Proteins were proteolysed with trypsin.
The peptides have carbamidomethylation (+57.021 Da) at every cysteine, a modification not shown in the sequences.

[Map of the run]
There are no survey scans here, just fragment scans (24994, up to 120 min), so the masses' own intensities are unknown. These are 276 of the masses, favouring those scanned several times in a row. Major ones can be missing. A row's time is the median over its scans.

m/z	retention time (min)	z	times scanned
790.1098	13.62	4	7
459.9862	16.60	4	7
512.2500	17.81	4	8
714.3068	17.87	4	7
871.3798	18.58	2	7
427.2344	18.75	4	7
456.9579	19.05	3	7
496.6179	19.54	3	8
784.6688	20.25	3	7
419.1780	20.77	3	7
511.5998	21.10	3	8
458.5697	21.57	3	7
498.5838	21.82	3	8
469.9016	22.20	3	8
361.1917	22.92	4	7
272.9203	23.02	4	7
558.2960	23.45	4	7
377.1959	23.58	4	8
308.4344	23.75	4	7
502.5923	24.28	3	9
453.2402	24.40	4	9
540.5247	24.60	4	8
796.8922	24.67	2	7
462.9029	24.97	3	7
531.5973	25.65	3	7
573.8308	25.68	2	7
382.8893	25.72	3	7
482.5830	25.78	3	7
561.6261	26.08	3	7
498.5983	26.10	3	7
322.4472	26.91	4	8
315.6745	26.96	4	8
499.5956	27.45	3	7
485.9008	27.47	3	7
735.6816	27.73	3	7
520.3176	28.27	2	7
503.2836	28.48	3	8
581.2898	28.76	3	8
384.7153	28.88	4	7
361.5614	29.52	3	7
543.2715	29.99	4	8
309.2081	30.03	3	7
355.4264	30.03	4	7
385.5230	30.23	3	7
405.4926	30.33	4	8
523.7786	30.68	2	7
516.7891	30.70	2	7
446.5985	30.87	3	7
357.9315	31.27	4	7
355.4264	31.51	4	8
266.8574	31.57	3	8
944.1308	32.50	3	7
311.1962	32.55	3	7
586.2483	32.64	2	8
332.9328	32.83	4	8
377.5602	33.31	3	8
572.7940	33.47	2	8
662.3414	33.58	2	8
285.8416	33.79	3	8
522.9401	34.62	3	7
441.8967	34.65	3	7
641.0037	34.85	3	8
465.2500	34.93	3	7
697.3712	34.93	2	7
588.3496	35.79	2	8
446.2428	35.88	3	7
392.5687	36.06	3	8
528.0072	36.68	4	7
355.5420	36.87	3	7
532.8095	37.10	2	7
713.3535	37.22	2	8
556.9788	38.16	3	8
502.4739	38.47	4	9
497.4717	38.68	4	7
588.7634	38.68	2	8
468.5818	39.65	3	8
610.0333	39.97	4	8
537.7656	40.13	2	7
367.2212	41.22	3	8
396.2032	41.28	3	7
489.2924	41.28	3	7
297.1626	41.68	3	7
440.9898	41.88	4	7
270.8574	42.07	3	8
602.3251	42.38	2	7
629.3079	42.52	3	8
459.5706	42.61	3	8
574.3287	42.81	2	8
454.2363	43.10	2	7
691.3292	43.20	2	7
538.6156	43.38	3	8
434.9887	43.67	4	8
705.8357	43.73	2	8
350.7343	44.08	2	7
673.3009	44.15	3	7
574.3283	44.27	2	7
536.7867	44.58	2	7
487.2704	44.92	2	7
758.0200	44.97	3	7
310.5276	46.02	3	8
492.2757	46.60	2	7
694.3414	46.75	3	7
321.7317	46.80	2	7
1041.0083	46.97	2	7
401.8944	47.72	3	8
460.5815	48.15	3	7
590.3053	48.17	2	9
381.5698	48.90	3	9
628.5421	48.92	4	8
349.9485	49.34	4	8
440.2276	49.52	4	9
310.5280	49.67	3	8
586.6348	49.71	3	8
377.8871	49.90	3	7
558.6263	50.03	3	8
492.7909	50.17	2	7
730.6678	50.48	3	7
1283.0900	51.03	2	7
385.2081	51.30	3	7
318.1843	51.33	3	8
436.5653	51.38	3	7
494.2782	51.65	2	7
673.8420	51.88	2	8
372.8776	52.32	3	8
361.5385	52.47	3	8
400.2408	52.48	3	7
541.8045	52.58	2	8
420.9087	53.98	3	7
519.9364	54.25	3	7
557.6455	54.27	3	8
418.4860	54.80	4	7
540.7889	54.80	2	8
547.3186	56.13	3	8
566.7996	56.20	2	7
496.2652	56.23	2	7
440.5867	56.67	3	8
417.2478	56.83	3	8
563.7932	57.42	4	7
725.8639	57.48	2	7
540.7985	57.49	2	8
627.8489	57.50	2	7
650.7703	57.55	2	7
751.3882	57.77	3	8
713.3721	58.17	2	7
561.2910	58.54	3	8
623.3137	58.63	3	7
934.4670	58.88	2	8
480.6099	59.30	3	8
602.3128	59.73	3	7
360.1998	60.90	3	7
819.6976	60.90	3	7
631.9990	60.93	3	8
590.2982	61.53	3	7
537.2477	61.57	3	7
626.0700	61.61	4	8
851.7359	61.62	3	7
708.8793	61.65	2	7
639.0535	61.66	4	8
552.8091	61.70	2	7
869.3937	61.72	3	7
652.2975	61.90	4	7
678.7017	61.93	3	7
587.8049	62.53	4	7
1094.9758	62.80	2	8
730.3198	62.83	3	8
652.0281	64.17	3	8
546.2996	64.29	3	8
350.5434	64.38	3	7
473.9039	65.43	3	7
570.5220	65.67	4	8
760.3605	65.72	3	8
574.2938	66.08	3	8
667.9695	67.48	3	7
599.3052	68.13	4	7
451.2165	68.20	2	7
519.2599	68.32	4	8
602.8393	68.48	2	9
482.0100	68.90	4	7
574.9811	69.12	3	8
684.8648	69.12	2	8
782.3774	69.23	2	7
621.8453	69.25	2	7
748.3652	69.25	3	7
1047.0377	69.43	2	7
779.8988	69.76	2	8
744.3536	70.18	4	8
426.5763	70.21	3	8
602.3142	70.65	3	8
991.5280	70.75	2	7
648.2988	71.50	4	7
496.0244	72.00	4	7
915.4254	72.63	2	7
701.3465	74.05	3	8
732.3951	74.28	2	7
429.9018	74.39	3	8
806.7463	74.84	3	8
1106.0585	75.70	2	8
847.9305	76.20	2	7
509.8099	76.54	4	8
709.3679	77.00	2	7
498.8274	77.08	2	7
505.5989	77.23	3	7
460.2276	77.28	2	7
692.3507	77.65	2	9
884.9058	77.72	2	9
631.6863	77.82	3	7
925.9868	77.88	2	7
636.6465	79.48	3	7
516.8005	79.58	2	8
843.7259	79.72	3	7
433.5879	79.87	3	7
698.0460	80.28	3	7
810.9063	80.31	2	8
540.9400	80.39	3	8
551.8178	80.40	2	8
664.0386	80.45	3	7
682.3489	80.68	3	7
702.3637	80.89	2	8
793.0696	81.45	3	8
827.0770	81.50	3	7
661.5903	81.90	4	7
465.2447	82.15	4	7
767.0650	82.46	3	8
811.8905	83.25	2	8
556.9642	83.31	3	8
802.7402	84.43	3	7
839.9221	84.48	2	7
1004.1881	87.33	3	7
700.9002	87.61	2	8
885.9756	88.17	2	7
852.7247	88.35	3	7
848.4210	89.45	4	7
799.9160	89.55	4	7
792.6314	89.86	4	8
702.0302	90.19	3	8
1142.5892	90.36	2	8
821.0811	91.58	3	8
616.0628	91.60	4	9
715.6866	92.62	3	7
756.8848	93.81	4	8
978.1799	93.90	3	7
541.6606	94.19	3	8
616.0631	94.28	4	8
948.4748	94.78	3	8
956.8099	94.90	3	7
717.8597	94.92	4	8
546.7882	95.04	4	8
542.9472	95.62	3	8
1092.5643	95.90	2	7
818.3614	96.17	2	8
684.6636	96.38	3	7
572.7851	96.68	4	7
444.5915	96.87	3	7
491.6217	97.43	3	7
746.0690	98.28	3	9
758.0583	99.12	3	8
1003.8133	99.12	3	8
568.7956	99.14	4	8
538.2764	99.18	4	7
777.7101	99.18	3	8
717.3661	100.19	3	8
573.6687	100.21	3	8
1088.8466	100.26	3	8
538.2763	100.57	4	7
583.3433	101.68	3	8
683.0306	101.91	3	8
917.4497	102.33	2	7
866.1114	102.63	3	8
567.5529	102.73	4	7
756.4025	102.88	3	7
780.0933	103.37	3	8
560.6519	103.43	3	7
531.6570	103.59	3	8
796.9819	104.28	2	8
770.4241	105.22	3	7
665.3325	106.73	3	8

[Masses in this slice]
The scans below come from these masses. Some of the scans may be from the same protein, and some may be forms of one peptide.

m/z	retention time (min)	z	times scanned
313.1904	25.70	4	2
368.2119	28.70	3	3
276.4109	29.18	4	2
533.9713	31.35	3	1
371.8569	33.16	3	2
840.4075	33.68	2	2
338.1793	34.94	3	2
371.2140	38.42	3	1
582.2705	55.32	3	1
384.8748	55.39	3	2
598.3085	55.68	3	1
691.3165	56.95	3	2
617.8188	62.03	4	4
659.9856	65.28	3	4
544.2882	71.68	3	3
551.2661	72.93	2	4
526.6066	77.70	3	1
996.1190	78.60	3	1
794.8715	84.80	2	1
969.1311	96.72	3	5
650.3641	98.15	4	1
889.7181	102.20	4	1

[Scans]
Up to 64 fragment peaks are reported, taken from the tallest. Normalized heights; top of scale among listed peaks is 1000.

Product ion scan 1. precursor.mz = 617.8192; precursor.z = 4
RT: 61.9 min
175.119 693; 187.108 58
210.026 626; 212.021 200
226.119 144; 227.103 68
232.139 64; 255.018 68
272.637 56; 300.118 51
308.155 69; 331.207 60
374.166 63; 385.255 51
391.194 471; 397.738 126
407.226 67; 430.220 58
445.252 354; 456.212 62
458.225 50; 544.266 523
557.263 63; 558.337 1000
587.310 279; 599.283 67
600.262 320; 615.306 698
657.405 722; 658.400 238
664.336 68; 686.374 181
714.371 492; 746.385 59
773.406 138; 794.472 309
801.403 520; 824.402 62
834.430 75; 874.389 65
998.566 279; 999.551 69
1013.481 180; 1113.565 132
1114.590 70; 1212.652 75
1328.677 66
Interpreted peaks: 175.119 [y1]; 187.108 [int VS]; 232.139 [y2]; 272.637 [b4++]; 300.118 [int SPD]; 308.155 [b5++]; 331.207 [y3]; 397.738 [y7++]; 430.220 [b3]; 445.252 [y4]; 456.212 [int PDKD]; 458.225 [int DKDV]; 544.266 [b4]; 558.337 [y5]; 587.310 [a5]; 615.306 [b5]; 657.405 [y6]; 664.336 [y12++]; 686.374 [a6]; 714.371 [b6]; 746.385 [b20+++]; 773.406 [a7]; 794.472 [y7]; 801.403 [b7]; 834.430 [y15++]; 998.566 [y9]; 1013.481 [b9]; 1113.565 [y10]; 1212.652 [y11]
Leading candidate: RICNAVSPDKDVDGFHVINVGR 0.99

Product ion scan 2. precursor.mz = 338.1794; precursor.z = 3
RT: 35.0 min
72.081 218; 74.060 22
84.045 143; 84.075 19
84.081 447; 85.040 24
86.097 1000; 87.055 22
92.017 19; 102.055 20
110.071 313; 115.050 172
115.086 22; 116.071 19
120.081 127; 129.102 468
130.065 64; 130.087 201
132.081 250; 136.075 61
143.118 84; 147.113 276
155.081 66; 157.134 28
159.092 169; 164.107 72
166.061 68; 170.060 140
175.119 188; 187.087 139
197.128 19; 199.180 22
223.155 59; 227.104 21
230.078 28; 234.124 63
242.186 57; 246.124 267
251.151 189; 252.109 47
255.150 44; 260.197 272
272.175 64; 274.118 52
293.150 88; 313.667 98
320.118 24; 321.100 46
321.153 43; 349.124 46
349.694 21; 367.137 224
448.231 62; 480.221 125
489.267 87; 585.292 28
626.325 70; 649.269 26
Interpreted peaks: 74.060 [y1++]; 84.081 [immonium K-NH3]; 86.097 [immonium L/I]; 87.055 [immonium N]; 110.071 [immonium H]; 129.102 [y1-H2O]; 130.087 [y1-NH3]; 147.113 [y1]; 159.092 [immonium W]; 223.155 [int LH-CO]; 230.078 [int ND]; 242.186 [y2-H2O]; 246.124 [a2]; 251.151 [int LH]; 252.109 [int HN]; 260.197 [y2]; 274.118 [b2]; 313.667 [y5++]; 367.137 [int HND]; 480.221 [int LHND]; 489.267 [y4]; 626.325 [y5]
Leading candidate: SWLHNDLK 0.99

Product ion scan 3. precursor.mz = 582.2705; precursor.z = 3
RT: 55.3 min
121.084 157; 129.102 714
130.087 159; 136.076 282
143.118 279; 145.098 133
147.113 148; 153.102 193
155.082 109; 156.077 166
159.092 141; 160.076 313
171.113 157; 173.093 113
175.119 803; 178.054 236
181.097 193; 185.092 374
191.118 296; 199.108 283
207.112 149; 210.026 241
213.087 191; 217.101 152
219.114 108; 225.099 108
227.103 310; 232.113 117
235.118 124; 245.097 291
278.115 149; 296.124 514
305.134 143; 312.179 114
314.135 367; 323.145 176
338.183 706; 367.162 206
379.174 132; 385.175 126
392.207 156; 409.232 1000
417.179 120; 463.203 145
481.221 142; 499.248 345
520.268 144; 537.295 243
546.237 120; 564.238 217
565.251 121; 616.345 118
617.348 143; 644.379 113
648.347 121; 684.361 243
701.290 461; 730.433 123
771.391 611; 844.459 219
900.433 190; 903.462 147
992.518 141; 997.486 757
Interpreted peaks: 145.098 [int TA-CO]; 155.082 [int TA-H2O]; 171.113 [int PT-CO]; 173.093 [int TA]; 175.119 [y1]; 181.097 [int PT-H2O]; 185.092 [a2]; 191.118 [int AF-CO]; 199.108 [int PT]; 213.087 [b2]; 219.114 [int AF]; 227.103 [int EP]; 235.118 [int PH]; 296.124 [b3-H2O]; 312.179 [y2]; 314.135 [b3]; 367.162 [b4-H2O]; 385.175 [b4]; 392.207 [y3-NH3]; 409.232 [y3]; 499.248 [y8++]; 520.268 [y4-NH3]; 537.295 [y4]; 684.361 [y5]; 771.391 [y6]; 900.433 [y7]; 997.486 [y8]
Leading candidate: DPTAFSEPESFQPHR 0.99

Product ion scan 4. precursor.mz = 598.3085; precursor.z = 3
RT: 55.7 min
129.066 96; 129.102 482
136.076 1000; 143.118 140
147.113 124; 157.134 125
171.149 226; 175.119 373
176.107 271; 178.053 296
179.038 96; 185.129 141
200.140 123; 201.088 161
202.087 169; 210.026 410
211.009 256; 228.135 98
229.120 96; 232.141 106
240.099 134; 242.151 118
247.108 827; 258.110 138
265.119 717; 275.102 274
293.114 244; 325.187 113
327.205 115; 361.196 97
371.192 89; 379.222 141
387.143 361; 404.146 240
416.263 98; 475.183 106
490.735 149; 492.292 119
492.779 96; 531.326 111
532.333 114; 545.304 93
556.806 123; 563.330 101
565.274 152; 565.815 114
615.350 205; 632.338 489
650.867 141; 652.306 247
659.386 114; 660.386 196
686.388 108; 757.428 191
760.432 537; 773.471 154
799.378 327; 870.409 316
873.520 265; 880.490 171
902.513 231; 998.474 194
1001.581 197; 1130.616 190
Interpreted peaks: 136.076 [immonium Y]; 175.119 [y1]; 201.088 [int EA]; 229.120 [int VE]; 240.099 [int EQ-H2O]; 242.151 [int QL]; 258.110 [int EQ]; 265.119 [a2]; 275.102 [b2-H2O]; 293.114 [b2]; 371.192 [int EQL]; 404.146 [b3-H2O]; 416.263 [y3]; 475.183 [b4-H2O]; 492.292 [y8-H2O++]; 492.779 [y8-NH3++]; 545.304 [y4]; 556.806 [y9-H2O++]; 565.815 [y9++]; 615.350 [y10++]; 632.338 [y5]; 650.867 [y11++]; 686.388 [y12++]; 760.432 [y6]; 873.520 [y7]; 1001.581 [y8]; 1130.616 [y9]
Leading candidate: EYEAAVEQLKSEQIR 0.99

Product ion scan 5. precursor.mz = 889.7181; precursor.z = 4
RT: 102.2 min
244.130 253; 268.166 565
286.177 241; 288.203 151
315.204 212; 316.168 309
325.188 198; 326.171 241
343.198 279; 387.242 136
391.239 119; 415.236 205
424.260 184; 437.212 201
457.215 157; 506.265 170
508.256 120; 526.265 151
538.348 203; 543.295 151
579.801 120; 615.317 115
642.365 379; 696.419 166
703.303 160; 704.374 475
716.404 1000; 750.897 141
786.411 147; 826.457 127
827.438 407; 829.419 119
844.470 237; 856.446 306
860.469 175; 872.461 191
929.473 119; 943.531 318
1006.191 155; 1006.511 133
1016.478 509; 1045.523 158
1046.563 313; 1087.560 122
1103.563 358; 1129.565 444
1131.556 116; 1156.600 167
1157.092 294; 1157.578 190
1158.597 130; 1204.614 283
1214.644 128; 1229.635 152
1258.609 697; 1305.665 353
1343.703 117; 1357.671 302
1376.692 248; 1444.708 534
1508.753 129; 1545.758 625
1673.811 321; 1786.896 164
Interpreted peaks: 244.130 [int SVG]; 268.166 [b3-H2O]; 286.177 [b3]; 288.203 [y2]; 325.188 [int LQT-H2O]; 326.171 [int LDP]; 343.198 [int LQT]; 424.260 [b5-H2O]; 526.265 [int PASQAA]; 538.348 [y4]; 696.419 [y6]; 856.446 [y7]; 929.473 [y16++]; 1016.478 [y8]; 1129.565 [y9]; 1258.609 [y10]; 1357.671 [y11]; 1444.708 [y12]; 1545.758 [y13]; 1673.811 [y14]; 1786.896 [y15]
Leading candidate: VVSVGVPVAHALDPASQAALQTSVELCCGTHLLR 0.90

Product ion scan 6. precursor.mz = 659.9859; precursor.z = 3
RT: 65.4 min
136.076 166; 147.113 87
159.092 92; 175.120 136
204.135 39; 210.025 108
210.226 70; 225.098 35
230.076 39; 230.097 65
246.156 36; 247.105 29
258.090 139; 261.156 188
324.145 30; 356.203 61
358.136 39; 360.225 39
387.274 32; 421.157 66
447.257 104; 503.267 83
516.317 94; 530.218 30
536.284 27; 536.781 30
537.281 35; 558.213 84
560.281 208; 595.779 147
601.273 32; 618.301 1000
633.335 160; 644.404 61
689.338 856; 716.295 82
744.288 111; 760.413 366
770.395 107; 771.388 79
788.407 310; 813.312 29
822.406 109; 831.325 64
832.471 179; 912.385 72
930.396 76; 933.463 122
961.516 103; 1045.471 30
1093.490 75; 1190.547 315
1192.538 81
Interpreted peaks: 136.076 [immonium Y]; 147.113 [y1]; 159.092 [immonium W]; 204.135 [y2]; 230.097 [int PC-CO]; 258.090 [int PC]; 261.156 [y3]; 324.145 [int HW]; 356.203 [b4]; 360.225 [y4]; 421.157 [int PCY]; 447.257 [y5]; 558.213 [int PCYH]; 595.779 [y10++]; 601.273 [b6-NH3]; 618.301 [b6]; 633.335 [y6]; 689.338 [b7]; 760.413 [a8]; 770.395 [y7]; 771.388 [b8-NH3]; 788.407 [b8]; 831.325 [int PCYHWS]; 933.463 [y8]; 1093.490 [y9]; 1190.547 [y10]
Leading candidate: RAGAFDAVPCYHWSVGGK 0.99

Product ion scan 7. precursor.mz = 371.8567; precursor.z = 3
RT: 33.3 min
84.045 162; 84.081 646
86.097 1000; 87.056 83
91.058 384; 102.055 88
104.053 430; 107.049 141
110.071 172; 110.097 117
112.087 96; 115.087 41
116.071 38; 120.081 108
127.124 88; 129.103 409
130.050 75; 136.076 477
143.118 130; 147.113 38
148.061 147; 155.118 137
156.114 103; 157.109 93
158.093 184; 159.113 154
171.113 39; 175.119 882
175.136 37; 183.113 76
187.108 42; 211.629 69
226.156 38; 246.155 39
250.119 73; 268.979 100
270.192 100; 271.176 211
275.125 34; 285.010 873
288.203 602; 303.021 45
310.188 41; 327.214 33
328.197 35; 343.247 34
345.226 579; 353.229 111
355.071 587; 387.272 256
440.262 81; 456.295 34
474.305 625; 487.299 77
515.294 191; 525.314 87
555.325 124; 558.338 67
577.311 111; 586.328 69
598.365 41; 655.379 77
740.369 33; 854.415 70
Interpreted peaks: 84.045 [immonium E-H2O]; 86.097 [immonium L/I]; 87.056 [immonium N]; 102.055 [a1]; 112.087 [immonium R-NH3]; 157.109 [y1-H2O]; 158.093 [y1-NH3]; 175.119 [y1]; 270.192 [y2-H2O]; 271.176 [y2-NH3]; 288.203 [y2]
Leading candidate: EEGIGPENLR 0.60

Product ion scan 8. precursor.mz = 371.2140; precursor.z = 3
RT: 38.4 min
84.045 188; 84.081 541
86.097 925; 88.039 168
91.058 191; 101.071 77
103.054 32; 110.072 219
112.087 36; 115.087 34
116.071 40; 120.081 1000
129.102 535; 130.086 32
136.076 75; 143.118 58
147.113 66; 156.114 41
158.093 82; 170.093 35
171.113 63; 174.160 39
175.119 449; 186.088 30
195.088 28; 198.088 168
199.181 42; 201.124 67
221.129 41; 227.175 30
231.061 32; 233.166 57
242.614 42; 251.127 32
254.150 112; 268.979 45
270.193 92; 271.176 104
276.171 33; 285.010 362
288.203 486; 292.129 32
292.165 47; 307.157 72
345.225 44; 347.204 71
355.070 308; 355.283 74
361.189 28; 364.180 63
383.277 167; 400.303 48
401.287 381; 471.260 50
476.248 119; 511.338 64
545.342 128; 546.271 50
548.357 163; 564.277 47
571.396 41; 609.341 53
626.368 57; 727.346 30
Interpreted peaks: 84.045 [immonium Q-NH3]; 84.081 [immonium K-NH3]; 86.097 [immonium L/I]; 101.071 [immonium Q]; 112.087 [immonium R-NH3]; 120.081 [immonium F]; 136.076 [immonium Y]; 158.093 [y1-NH3]; 175.119 [y1]; 186.088 [int QG]; 199.181 [int IL-CO]; 227.175 [int IL]; 270.193 [y2-H2O]; 271.176 [y2-NH3]; 288.203 [y2]; 292.129 [int YQ]; 292.165 [b2]; 383.277 [y3-H2O]; 401.287 [y3]; 546.271 [b5-H2O]; 548.357 [y4]; 564.277 [b5]
Leading candidate: KYQGSFILR 0.99

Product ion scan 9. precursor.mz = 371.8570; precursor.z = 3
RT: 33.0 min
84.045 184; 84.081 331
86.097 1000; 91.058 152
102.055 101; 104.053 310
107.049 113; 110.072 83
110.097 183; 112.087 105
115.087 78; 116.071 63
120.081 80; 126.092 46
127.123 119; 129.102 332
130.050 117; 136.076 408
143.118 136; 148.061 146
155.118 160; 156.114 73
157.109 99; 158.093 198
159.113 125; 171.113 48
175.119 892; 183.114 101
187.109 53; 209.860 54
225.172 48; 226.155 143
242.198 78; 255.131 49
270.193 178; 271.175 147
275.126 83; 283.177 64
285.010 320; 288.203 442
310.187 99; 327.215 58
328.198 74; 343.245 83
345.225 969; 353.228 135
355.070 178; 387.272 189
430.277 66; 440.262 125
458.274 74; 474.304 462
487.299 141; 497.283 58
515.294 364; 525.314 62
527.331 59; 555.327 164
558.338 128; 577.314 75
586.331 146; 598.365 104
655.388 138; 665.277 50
Interpreted peaks: 84.045 [immonium E-H2O]; 86.097 [immonium L/I]; 102.055 [a1]; 112.087 [immonium R-NH3]; 157.109 [y1-H2O]; 158.093 [y1-NH3]; 175.119 [y1]; 270.193 [y2-H2O]; 271.175 [y2-NH3]; 288.203 [y2]
Leading candidate: EEGIGPENLR 0.60

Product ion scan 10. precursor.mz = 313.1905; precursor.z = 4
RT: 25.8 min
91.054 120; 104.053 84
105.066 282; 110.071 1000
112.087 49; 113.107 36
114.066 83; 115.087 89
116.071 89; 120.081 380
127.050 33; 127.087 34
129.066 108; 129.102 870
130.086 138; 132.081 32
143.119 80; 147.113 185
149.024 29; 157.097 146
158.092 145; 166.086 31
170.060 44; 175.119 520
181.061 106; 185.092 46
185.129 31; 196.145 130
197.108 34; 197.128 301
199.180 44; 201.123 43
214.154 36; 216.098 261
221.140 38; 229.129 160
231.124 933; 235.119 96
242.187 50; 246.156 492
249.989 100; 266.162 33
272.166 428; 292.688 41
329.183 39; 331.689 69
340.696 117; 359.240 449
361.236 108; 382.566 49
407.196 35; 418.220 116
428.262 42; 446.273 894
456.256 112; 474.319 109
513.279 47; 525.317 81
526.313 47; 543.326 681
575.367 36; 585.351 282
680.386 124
Interpreted peaks: 110.071 [immonium H]; 112.087 [immonium R-NH3]; 157.097 [int PS-CO]; 158.092 [y1-NH3]; 175.119 [y1]; 185.092 [int PS]; 185.129 [int LA]; 201.123 [int SL]; 216.098 [b2]; 229.129 [y2-NH3]; 235.119 [int HP]; 242.187 [int LK]; 246.156 [y2]; 266.162 [int KH]; 272.166 [y5++]; 329.183 [b3]; 331.689 [y6-H2O++]; 340.696 [y6++]; 359.240 [y3]; 428.262 [y4-H2O]; 446.273 [y4]; 525.317 [y5-H2O]; 543.326 [y5]; 680.386 [y6]
Leading candidate: SQILKHPSLAR 0.99

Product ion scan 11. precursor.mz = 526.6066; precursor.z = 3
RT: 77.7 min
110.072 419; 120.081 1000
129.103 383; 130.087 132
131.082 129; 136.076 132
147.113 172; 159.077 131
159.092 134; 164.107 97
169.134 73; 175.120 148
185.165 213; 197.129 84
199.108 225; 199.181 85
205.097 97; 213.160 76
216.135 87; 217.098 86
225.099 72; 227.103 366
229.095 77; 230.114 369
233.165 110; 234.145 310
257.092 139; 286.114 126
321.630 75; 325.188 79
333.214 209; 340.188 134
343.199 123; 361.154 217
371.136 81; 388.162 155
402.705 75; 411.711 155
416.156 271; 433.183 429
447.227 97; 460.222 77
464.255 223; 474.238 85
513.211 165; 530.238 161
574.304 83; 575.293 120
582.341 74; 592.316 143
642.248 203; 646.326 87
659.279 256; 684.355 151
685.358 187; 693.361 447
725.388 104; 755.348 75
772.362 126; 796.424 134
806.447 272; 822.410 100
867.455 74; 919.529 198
Interpreted peaks: 120.081 [immonium F]; 129.103 [y1-H2O]; 130.087 [y1-NH3]; 147.113 [y1]; 199.108 [int PE-CO]; 205.097 [b2]; 216.135 [y2-H2O]; 227.103 [int PE]; 229.095 [int GGN]; 230.114 [int TQ]; 234.145 [y2]; 286.114 [int GGGN]; 325.188 [int LTQ-H2O]; 333.214 [y3]; 340.188 [int PEL]; 343.199 [int LTQ]; 361.154 [int TQM]; 416.156 [b5-NH3]; 433.183 [b5]; 447.227 [y4-NH3]; 460.222 [int TQMV]; 464.255 [y4]; 474.238 [int LTQM]; 513.211 [b6-NH3]; 530.238 [b6]; 574.304 [y5-H2O]; 575.293 [y5-NH3]; 592.316 [y5]; 642.248 [b7-NH3]; 659.279 [b7]; 693.361 [y6]; 772.362 [b8]; 806.447 [y7]; 919.529 [y8]
Leading candidate: FGGGNPELLTQMVSK 0.99

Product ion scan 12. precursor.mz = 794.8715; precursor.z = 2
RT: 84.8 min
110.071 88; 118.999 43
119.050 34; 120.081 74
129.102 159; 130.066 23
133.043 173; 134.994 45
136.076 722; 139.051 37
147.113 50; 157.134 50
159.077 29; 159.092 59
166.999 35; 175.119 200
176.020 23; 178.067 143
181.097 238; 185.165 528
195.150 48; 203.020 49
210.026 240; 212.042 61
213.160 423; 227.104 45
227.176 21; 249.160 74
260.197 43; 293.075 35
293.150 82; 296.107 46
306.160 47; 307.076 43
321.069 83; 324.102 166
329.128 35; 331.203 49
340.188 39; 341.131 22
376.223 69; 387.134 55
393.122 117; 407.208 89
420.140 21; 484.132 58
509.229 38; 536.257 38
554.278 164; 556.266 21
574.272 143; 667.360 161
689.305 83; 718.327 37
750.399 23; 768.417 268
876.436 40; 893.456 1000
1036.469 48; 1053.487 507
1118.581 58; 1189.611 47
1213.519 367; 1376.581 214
Interpreted peaks: 120.081 [immonium F]; 133.043 [immonium C(cam)]; 136.076 [immonium Y]; 175.119 [y1]; 185.165 [a2]; 195.150 [b2-H2O]; 213.160 [b2]; 227.104 [int PE]; 293.075 [int CC-CO]; 296.107 [int YC-CO]; 306.160 [y2]; 321.069 [int CC]; 324.102 [int YC]; 340.188 [int PEI]; 376.223 [b3]; 387.134 [int CPE]; 407.208 [y3]; 484.132 [int YCC]; 536.257 [b4]; 554.278 [y4]; 667.360 [y5]; 876.436 [y7-NH3]; 893.456 [y7]; 1036.469 [y8-NH3]; 1053.487 [y8]; 1213.519 [y9]; 1376.581 [y10]
Leading candidate: VLYCCPEIFTMR 0.99

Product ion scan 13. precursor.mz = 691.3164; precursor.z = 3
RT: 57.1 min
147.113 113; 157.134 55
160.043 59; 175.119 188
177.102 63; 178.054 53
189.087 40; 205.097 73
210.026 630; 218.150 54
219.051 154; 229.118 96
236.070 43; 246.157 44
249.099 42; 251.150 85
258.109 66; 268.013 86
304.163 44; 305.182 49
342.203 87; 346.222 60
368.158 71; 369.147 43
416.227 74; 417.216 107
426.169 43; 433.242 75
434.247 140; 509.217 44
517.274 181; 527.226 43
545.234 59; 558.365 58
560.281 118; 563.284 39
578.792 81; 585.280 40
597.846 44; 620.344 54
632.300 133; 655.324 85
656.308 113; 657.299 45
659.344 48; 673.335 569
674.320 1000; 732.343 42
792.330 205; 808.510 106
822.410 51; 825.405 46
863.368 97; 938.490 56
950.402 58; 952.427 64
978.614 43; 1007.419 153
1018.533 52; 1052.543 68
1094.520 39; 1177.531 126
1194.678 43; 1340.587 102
Interpreted peaks: 175.119 [y1]; 177.102 [a2]; 205.097 [b2]; 304.163 [y2]; 368.158 [b3]; 517.274 [y4]; 632.300 [y5]; 732.343 [b6]; 792.330 [y6]; 863.368 [y7]; 950.402 [y8]; 952.427 [b8]; 1007.419 [y9]; 1177.531 [y11]; 1340.587 [y12]
Leading candidate: FGYVQHYGLGSACDNVER 0.99

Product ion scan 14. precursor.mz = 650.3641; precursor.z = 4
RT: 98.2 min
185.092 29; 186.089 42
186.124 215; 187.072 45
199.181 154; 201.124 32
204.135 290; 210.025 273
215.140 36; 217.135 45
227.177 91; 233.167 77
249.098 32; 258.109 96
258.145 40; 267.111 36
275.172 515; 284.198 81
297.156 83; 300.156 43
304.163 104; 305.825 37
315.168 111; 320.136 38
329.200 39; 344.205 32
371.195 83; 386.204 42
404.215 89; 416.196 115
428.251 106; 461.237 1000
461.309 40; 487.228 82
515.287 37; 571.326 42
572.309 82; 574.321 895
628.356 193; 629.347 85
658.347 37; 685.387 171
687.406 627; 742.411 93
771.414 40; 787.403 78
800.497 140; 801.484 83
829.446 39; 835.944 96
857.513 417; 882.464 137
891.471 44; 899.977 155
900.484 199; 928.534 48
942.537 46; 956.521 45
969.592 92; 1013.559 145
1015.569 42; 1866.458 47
Interpreted peaks: 186.089 [int NA]; 186.124 [b2]; 187.072 [int GE]; 199.181 [int LL-CO]; 201.124 [int LS]; 204.135 [y2]; 227.177 [int LL]; 258.109 [int GEA]; 258.145 [b5++]; 275.172 [y3]; 284.198 [int GLL]; 297.156 [b3-H2O]; 300.156 [int LGE]; 315.168 [b3]; 344.205 [y7++]; 371.195 [int LGEA]; 386.204 [y4-H2O]; 404.215 [y4]; 416.196 [int NPFG]; 428.251 [b4]; 461.237 [y5]; 487.228 [int PFGNA]; 515.287 [b5]; 572.309 [b6]; 574.321 [y6]; 628.356 [b13++]; 685.387 [b7]; 687.406 [y7]; 742.411 [b8]; 800.497 [y8]; 829.446 [b9]; 835.944 [b17++]; 857.513 [y9]; 882.464 [b10-H2O]; 891.471 [b19-NH3++]; 899.977 [b19++]; 900.484 [b10]; 956.521 [b20++]; 1013.559 [b11]
Leading candidate: GKELSGLGSALKNPFGNAGLLLGEAGK 0.99

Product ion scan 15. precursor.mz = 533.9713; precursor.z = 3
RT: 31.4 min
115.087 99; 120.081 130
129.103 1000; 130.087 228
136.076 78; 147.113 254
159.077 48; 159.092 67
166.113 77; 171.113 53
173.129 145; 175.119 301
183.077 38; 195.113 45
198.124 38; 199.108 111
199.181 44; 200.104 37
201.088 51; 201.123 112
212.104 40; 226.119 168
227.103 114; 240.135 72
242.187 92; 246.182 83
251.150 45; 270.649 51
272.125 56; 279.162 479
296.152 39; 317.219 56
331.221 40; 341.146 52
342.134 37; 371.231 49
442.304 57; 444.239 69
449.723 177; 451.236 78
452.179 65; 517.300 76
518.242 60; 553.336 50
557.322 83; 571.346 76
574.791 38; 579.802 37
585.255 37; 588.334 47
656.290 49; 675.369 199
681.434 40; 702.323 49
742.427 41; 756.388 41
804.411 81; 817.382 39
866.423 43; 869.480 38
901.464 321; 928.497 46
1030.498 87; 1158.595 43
Interpreted peaks: 129.103 [y1-H2O]; 130.087 [y1-NH3]; 147.113 [y1]; 198.124 [b2-H2O]; 199.108 [b2-NH3]; 246.182 [y2]; 272.125 [int AAE]; 317.219 [y3]; 371.231 [int IKE]; 442.304 [b4]; 451.236 [y9++]; 517.300 [y5]; 579.802 [y11++]; 585.255 [int PESAAE]; 588.334 [y6]; 675.369 [y7]; 681.434 [b6-H2O]; 804.411 [y8]; 901.464 [y9]; 1030.498 [y10]; 1158.595 [y11]
Leading candidate: KSIIKEPESAAEAVK 0.99

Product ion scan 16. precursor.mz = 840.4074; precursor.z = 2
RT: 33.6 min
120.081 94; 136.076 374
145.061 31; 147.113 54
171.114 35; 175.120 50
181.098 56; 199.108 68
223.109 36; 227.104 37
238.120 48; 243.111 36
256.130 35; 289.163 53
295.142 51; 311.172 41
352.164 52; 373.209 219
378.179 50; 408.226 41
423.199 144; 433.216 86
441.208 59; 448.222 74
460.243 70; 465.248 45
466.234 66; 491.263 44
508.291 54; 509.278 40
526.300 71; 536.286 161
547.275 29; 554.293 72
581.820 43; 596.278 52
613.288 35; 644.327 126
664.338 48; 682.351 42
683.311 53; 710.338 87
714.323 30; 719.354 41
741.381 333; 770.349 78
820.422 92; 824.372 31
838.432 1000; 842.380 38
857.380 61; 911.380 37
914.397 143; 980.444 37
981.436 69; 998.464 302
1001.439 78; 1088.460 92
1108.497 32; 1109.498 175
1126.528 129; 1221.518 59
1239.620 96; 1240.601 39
Interpreted peaks: 147.113 [y1]; 171.114 [int PT-CO]; 181.098 [int PT-H2O]; 199.108 [int PT]; 227.104 [int PE]; 238.120 [int GPT-H2O]; 243.111 [b4]; 256.130 [int GPT]; 373.209 [y3]; 423.199 [b6-H2O]; 441.208 [b6]; 460.243 [y4]; 466.234 [int PPPSS]; 526.300 [a7]; 536.286 [b7-H2O]; 547.275 [y5]; 554.293 [b7]; 644.327 [y6]; 664.338 [b8-H2O]; 682.351 [b8]; 710.338 [y13-H2O++]; 719.354 [y13++]; 741.381 [y7]; 820.422 [y8-H2O]; 824.372 [b9-H2O]; 838.432 [y8]; 842.380 [b9]; 980.444 [y9-H2O]; 981.436 [y9-NH3]; 998.464 [y9]; 1108.497 [y10-H2O]; 1109.498 [y10-NH3]; 1126.528 [y10]; 1239.620 [y11]
Leading candidate: AGGGPTLQCPPPSSPEK 0.99

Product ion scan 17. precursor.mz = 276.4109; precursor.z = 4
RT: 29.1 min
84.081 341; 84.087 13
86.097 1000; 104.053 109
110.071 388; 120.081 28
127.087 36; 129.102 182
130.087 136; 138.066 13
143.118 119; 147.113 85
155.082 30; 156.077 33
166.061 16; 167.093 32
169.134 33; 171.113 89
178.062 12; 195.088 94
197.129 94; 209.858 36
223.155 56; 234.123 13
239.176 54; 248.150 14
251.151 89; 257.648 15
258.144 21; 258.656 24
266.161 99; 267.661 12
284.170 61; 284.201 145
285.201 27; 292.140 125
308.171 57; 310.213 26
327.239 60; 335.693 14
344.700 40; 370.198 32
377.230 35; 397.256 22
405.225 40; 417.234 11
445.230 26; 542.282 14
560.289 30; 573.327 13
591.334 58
Interpreted peaks: 84.081 [immonium K-NH3]; 86.097 [immonium L/I]; 104.053 [immonium M]; 110.071 [immonium H]; 127.087 [int PG-CO]; 129.102 [y1-H2O]; 130.087 [y1-NH3]; 143.118 [a2]; 147.113 [y1]; 155.082 [int PG]; 167.093 [int GH-CO]; 171.113 [b2]; 195.088 [int GH]; 223.155 [int HI-CO]; 251.151 [int HI]; 266.161 [y2-H2O]; 267.661 [y4++]; 284.170 [y2]; 284.201 [b3]; 292.140 [int PGH]; 308.171 [int GHI]; 344.700 [y6++]; 397.256 [y3]; 405.225 [int PGHI]; 445.230 [int GHIH]; 542.282 [int PGHIH]; 591.334 [y5]
Leading candidate: IGIMPGHIHK 0.99

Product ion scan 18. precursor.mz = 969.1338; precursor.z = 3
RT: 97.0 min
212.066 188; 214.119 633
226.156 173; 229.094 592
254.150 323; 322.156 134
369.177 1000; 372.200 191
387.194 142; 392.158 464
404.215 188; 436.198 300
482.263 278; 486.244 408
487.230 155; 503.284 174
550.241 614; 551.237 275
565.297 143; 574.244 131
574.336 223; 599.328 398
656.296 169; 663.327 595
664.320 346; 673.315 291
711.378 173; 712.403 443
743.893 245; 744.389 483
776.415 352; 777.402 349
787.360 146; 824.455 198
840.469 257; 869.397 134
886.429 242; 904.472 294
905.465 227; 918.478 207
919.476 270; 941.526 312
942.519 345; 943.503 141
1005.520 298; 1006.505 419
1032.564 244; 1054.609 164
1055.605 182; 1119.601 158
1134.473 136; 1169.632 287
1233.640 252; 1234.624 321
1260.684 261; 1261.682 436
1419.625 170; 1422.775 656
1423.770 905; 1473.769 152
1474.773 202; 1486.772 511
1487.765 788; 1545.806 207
Interpreted peaks: 372.200 [y3-H2O]; 503.284 [y4]; 744.389 [y12++]; 1487.765 [y12]
Leading candidate: DPVACEDVAVNFTQEEWALLDISQR 0.20; alternatively VTSRGDGGAAVLDSLDWPVGSEEVACTR as its M+1 isotope 0.10
The fragments do not clearly separate these candidates.

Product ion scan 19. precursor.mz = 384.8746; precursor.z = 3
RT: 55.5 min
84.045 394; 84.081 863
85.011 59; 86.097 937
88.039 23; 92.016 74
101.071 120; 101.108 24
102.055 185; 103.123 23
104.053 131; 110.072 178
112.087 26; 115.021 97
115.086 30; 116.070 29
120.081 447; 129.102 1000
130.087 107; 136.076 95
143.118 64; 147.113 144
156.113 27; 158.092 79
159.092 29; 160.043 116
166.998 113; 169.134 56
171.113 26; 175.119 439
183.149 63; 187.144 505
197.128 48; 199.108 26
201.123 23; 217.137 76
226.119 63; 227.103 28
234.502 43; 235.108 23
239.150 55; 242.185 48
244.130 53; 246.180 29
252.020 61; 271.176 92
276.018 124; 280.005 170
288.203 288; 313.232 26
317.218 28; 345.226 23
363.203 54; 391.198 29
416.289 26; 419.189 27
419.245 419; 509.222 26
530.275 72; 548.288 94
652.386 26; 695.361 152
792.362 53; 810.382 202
Interpreted peaks: 84.045 [immonium E-H2O]; 84.081 [immonium K-NH3]; 86.097 [immonium L/I]; 88.039 [immonium D]; 101.108 [immonium K]; 102.055 [immonium E]; 104.053 [immonium M]; 112.087 [immonium R-NH3]; 120.081 [immonium F]; 158.092 [y1-NH3]; 175.119 [y1]; 187.144 [a2]; 197.128 [b2-H2O]; 242.185 [int LK]; 244.130 [int KD]; 271.176 [y2-NH3]; 288.203 [y2]; 391.198 [int KDF]; 419.245 [y3]; 530.275 [y4-H2O]; 548.288 [y4]; 695.361 [y5]; 810.382 [y6]
Leading candidate: TLKDFEMIR 0.99

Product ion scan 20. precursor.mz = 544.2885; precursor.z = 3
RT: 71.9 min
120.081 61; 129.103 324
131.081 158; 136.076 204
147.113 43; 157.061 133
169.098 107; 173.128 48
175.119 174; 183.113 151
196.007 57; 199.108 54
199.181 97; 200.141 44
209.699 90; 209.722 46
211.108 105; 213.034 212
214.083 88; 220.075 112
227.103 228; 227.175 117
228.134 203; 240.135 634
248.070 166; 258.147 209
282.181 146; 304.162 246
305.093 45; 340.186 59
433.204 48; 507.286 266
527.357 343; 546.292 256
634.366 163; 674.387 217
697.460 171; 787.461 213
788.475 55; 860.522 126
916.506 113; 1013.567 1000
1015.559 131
Interpreted peaks: 175.119 [y1]; 220.075 [a2]; 240.135 [int GSL-H2O]; 248.070 [b2]; 258.147 [int GSL]; 304.162 [y2]; 305.093 [b3]; 340.186 [int LPE]; 433.204 [y3]; 507.286 [y8++]; 546.292 [y4]; 674.387 [y5]; 787.461 [y6]; 916.506 [y7]; 1013.567 [y8]
Leading candidate: SCGSLLPELKLEER 0.99

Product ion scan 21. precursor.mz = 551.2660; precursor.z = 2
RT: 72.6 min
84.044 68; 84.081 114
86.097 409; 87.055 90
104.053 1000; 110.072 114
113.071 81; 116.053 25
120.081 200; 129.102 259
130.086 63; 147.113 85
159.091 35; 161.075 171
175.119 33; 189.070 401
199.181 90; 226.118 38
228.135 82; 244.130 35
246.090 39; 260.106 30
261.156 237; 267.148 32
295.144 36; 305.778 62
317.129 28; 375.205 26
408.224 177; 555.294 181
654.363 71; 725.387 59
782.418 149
Interpreted peaks: 84.081 [immonium K-NH3]; 87.055 [immonium N]; 104.053 [immonium M]; 120.081 [immonium F]; 129.102 [y1-H2O]; 130.086 [y1-NH3]; 147.113 [y1]; 161.075 [a2]; 189.070 [b2]; 228.135 [int GAV]; 244.130 [y2-NH3]; 246.090 [int GMG]; 260.106 [int MGA]; 261.156 [y2]; 267.148 [int FF-CO]; 295.144 [int FF]; 317.129 [int GMGA]; 375.205 [int GAVF]; 408.224 [y3]; 555.294 [y4]; 654.363 [y5]; 782.418 [y7]
Leading candidate: MGMGAVFFNK 0.99

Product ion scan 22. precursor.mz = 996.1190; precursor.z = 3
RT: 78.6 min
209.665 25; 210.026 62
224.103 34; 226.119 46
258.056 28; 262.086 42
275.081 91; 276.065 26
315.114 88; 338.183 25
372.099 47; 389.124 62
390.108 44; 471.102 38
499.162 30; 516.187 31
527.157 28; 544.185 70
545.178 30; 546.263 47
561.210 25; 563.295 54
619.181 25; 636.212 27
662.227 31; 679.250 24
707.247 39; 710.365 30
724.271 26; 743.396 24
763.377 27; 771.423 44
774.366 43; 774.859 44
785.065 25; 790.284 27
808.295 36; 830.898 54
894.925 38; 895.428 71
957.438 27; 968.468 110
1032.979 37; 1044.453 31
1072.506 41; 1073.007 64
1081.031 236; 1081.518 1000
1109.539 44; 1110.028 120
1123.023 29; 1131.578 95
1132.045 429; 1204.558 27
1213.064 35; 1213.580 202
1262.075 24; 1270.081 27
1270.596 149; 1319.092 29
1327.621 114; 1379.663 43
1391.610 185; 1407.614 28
Interpreted peaks: 226.119 [int PQ]; 262.086 [int TC]; 275.081 [int CN]; 315.114 [b3-H2O]; 338.183 [y2]; 389.124 [int CNN]; 544.185 [b5-NH3]; 546.263 [y4-NH3]; 561.210 [b5]; 563.295 [y4]; 707.247 [b6-NH3]; 710.365 [y5]; 724.271 [b6]; 771.423 [int PQ[Deamidated]FQLR]; 774.366 [y12++]; 808.295 [b7-NH3]; 830.898 [y13++]; 894.925 [y14++]; 895.428 [y14++ isotope]; 957.438 [y7]; 968.468 [y15++]; 1032.979 [y16++]; 1044.453 [y8]; 1072.506 [y17-H2O++]; 1073.007 [y17-NH3++]; 1081.518 [y17++]; 1123.023 [y18-H2O++]; 1132.045 [y18++]; 1204.558 [y19-H2O++]; 1213.580 [y19++]; 1262.075 [y20-NH3++]; 1270.596 [y20++]; 1319.092 [y21-NH3++]; 1327.621 [y21++]; 1391.610 [y11]; 1407.614 [y22++]
Leading candidate: ATCNNYTPQ[Deamidated]FQLRPSYSSCFPQYR 0.85; alternatively ATCNNYTPQFQ[Deamidated]LRPSYSSCFPQYR 0.10
Too few site-determining ions to place the modification firmly.

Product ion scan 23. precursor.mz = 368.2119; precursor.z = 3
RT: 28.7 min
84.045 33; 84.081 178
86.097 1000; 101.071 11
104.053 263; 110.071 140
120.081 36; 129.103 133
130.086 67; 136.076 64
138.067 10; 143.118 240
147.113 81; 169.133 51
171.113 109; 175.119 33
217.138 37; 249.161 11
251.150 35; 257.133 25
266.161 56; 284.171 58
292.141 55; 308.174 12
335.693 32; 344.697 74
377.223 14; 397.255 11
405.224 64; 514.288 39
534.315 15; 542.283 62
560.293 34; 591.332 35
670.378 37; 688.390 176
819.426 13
Same neutral mass as scan 17, at another charge and at about the same time. The peaks in common include scan 17's b2, y1, y2, y3, y5 and y6++.
Interpreted peaks: 84.081 [immonium K-NH3]; 86.097 [immonium L/I]; 104.053 [immonium M]; 110.071 [immonium H]; 129.103 [y1-H2O]; 130.086 [y1-NH3]; 143.118 [a2]; 147.113 [y1]; 171.113 [b2]; 251.150 [int HI]; 266.161 [y2-H2O]; 284.171 [y2]; 292.141 [int PGH]; 308.174 [int GHI]; 344.697 [y6++]; 397.255 [y3]; 405.224 [int PGHI]; 534.315 [y4]; 542.283 [int PGHIH]; 591.332 [y5]; 688.390 [y6]; 819.426 [y7]
Leading candidate: IGIMPGHIHK 0.99

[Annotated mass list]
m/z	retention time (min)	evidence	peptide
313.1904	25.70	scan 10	SQILKHPSLAR
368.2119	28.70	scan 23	IGIMPGHIHK
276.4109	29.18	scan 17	IGIMPGHIHK
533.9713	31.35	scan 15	KSIIKEPESAAEAVK
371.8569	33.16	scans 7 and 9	EEGIGPENLR (uncertain)
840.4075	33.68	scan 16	AGGGPTLQCPPPSSPEK
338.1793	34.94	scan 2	SWLHNDLK
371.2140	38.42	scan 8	KYQGSFILR
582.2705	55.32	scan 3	DPTAFSEPESFQPHR
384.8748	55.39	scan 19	TLKDFEMIR
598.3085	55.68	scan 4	EYEAAVEQLKSEQIR
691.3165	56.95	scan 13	FGYVQHYGLGSACDNVER
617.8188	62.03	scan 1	RICNAVSPDKDVDGFHVINVGR
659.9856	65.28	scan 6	RAGAFDAVPCYHWSVGGK
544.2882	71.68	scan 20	SCGSLLPELKLEER
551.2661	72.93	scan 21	MGMGAVFFNK
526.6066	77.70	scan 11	FGGGNPELLTQMVSK
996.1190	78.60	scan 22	ATCNNYTPQ[Deamidated]FQLRPSYSSCFPQYR (site uncertain)
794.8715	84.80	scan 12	VLYCCPEIFTMR
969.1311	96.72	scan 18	DPVACEDVAVNFTQEEWALLDISQR (only a guess)
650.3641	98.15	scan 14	GKELSGLGSALKNPFGNAGLLLGEAGK
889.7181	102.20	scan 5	VVSVGVPVAHALDPASQAALQTSVELCCGTHLLR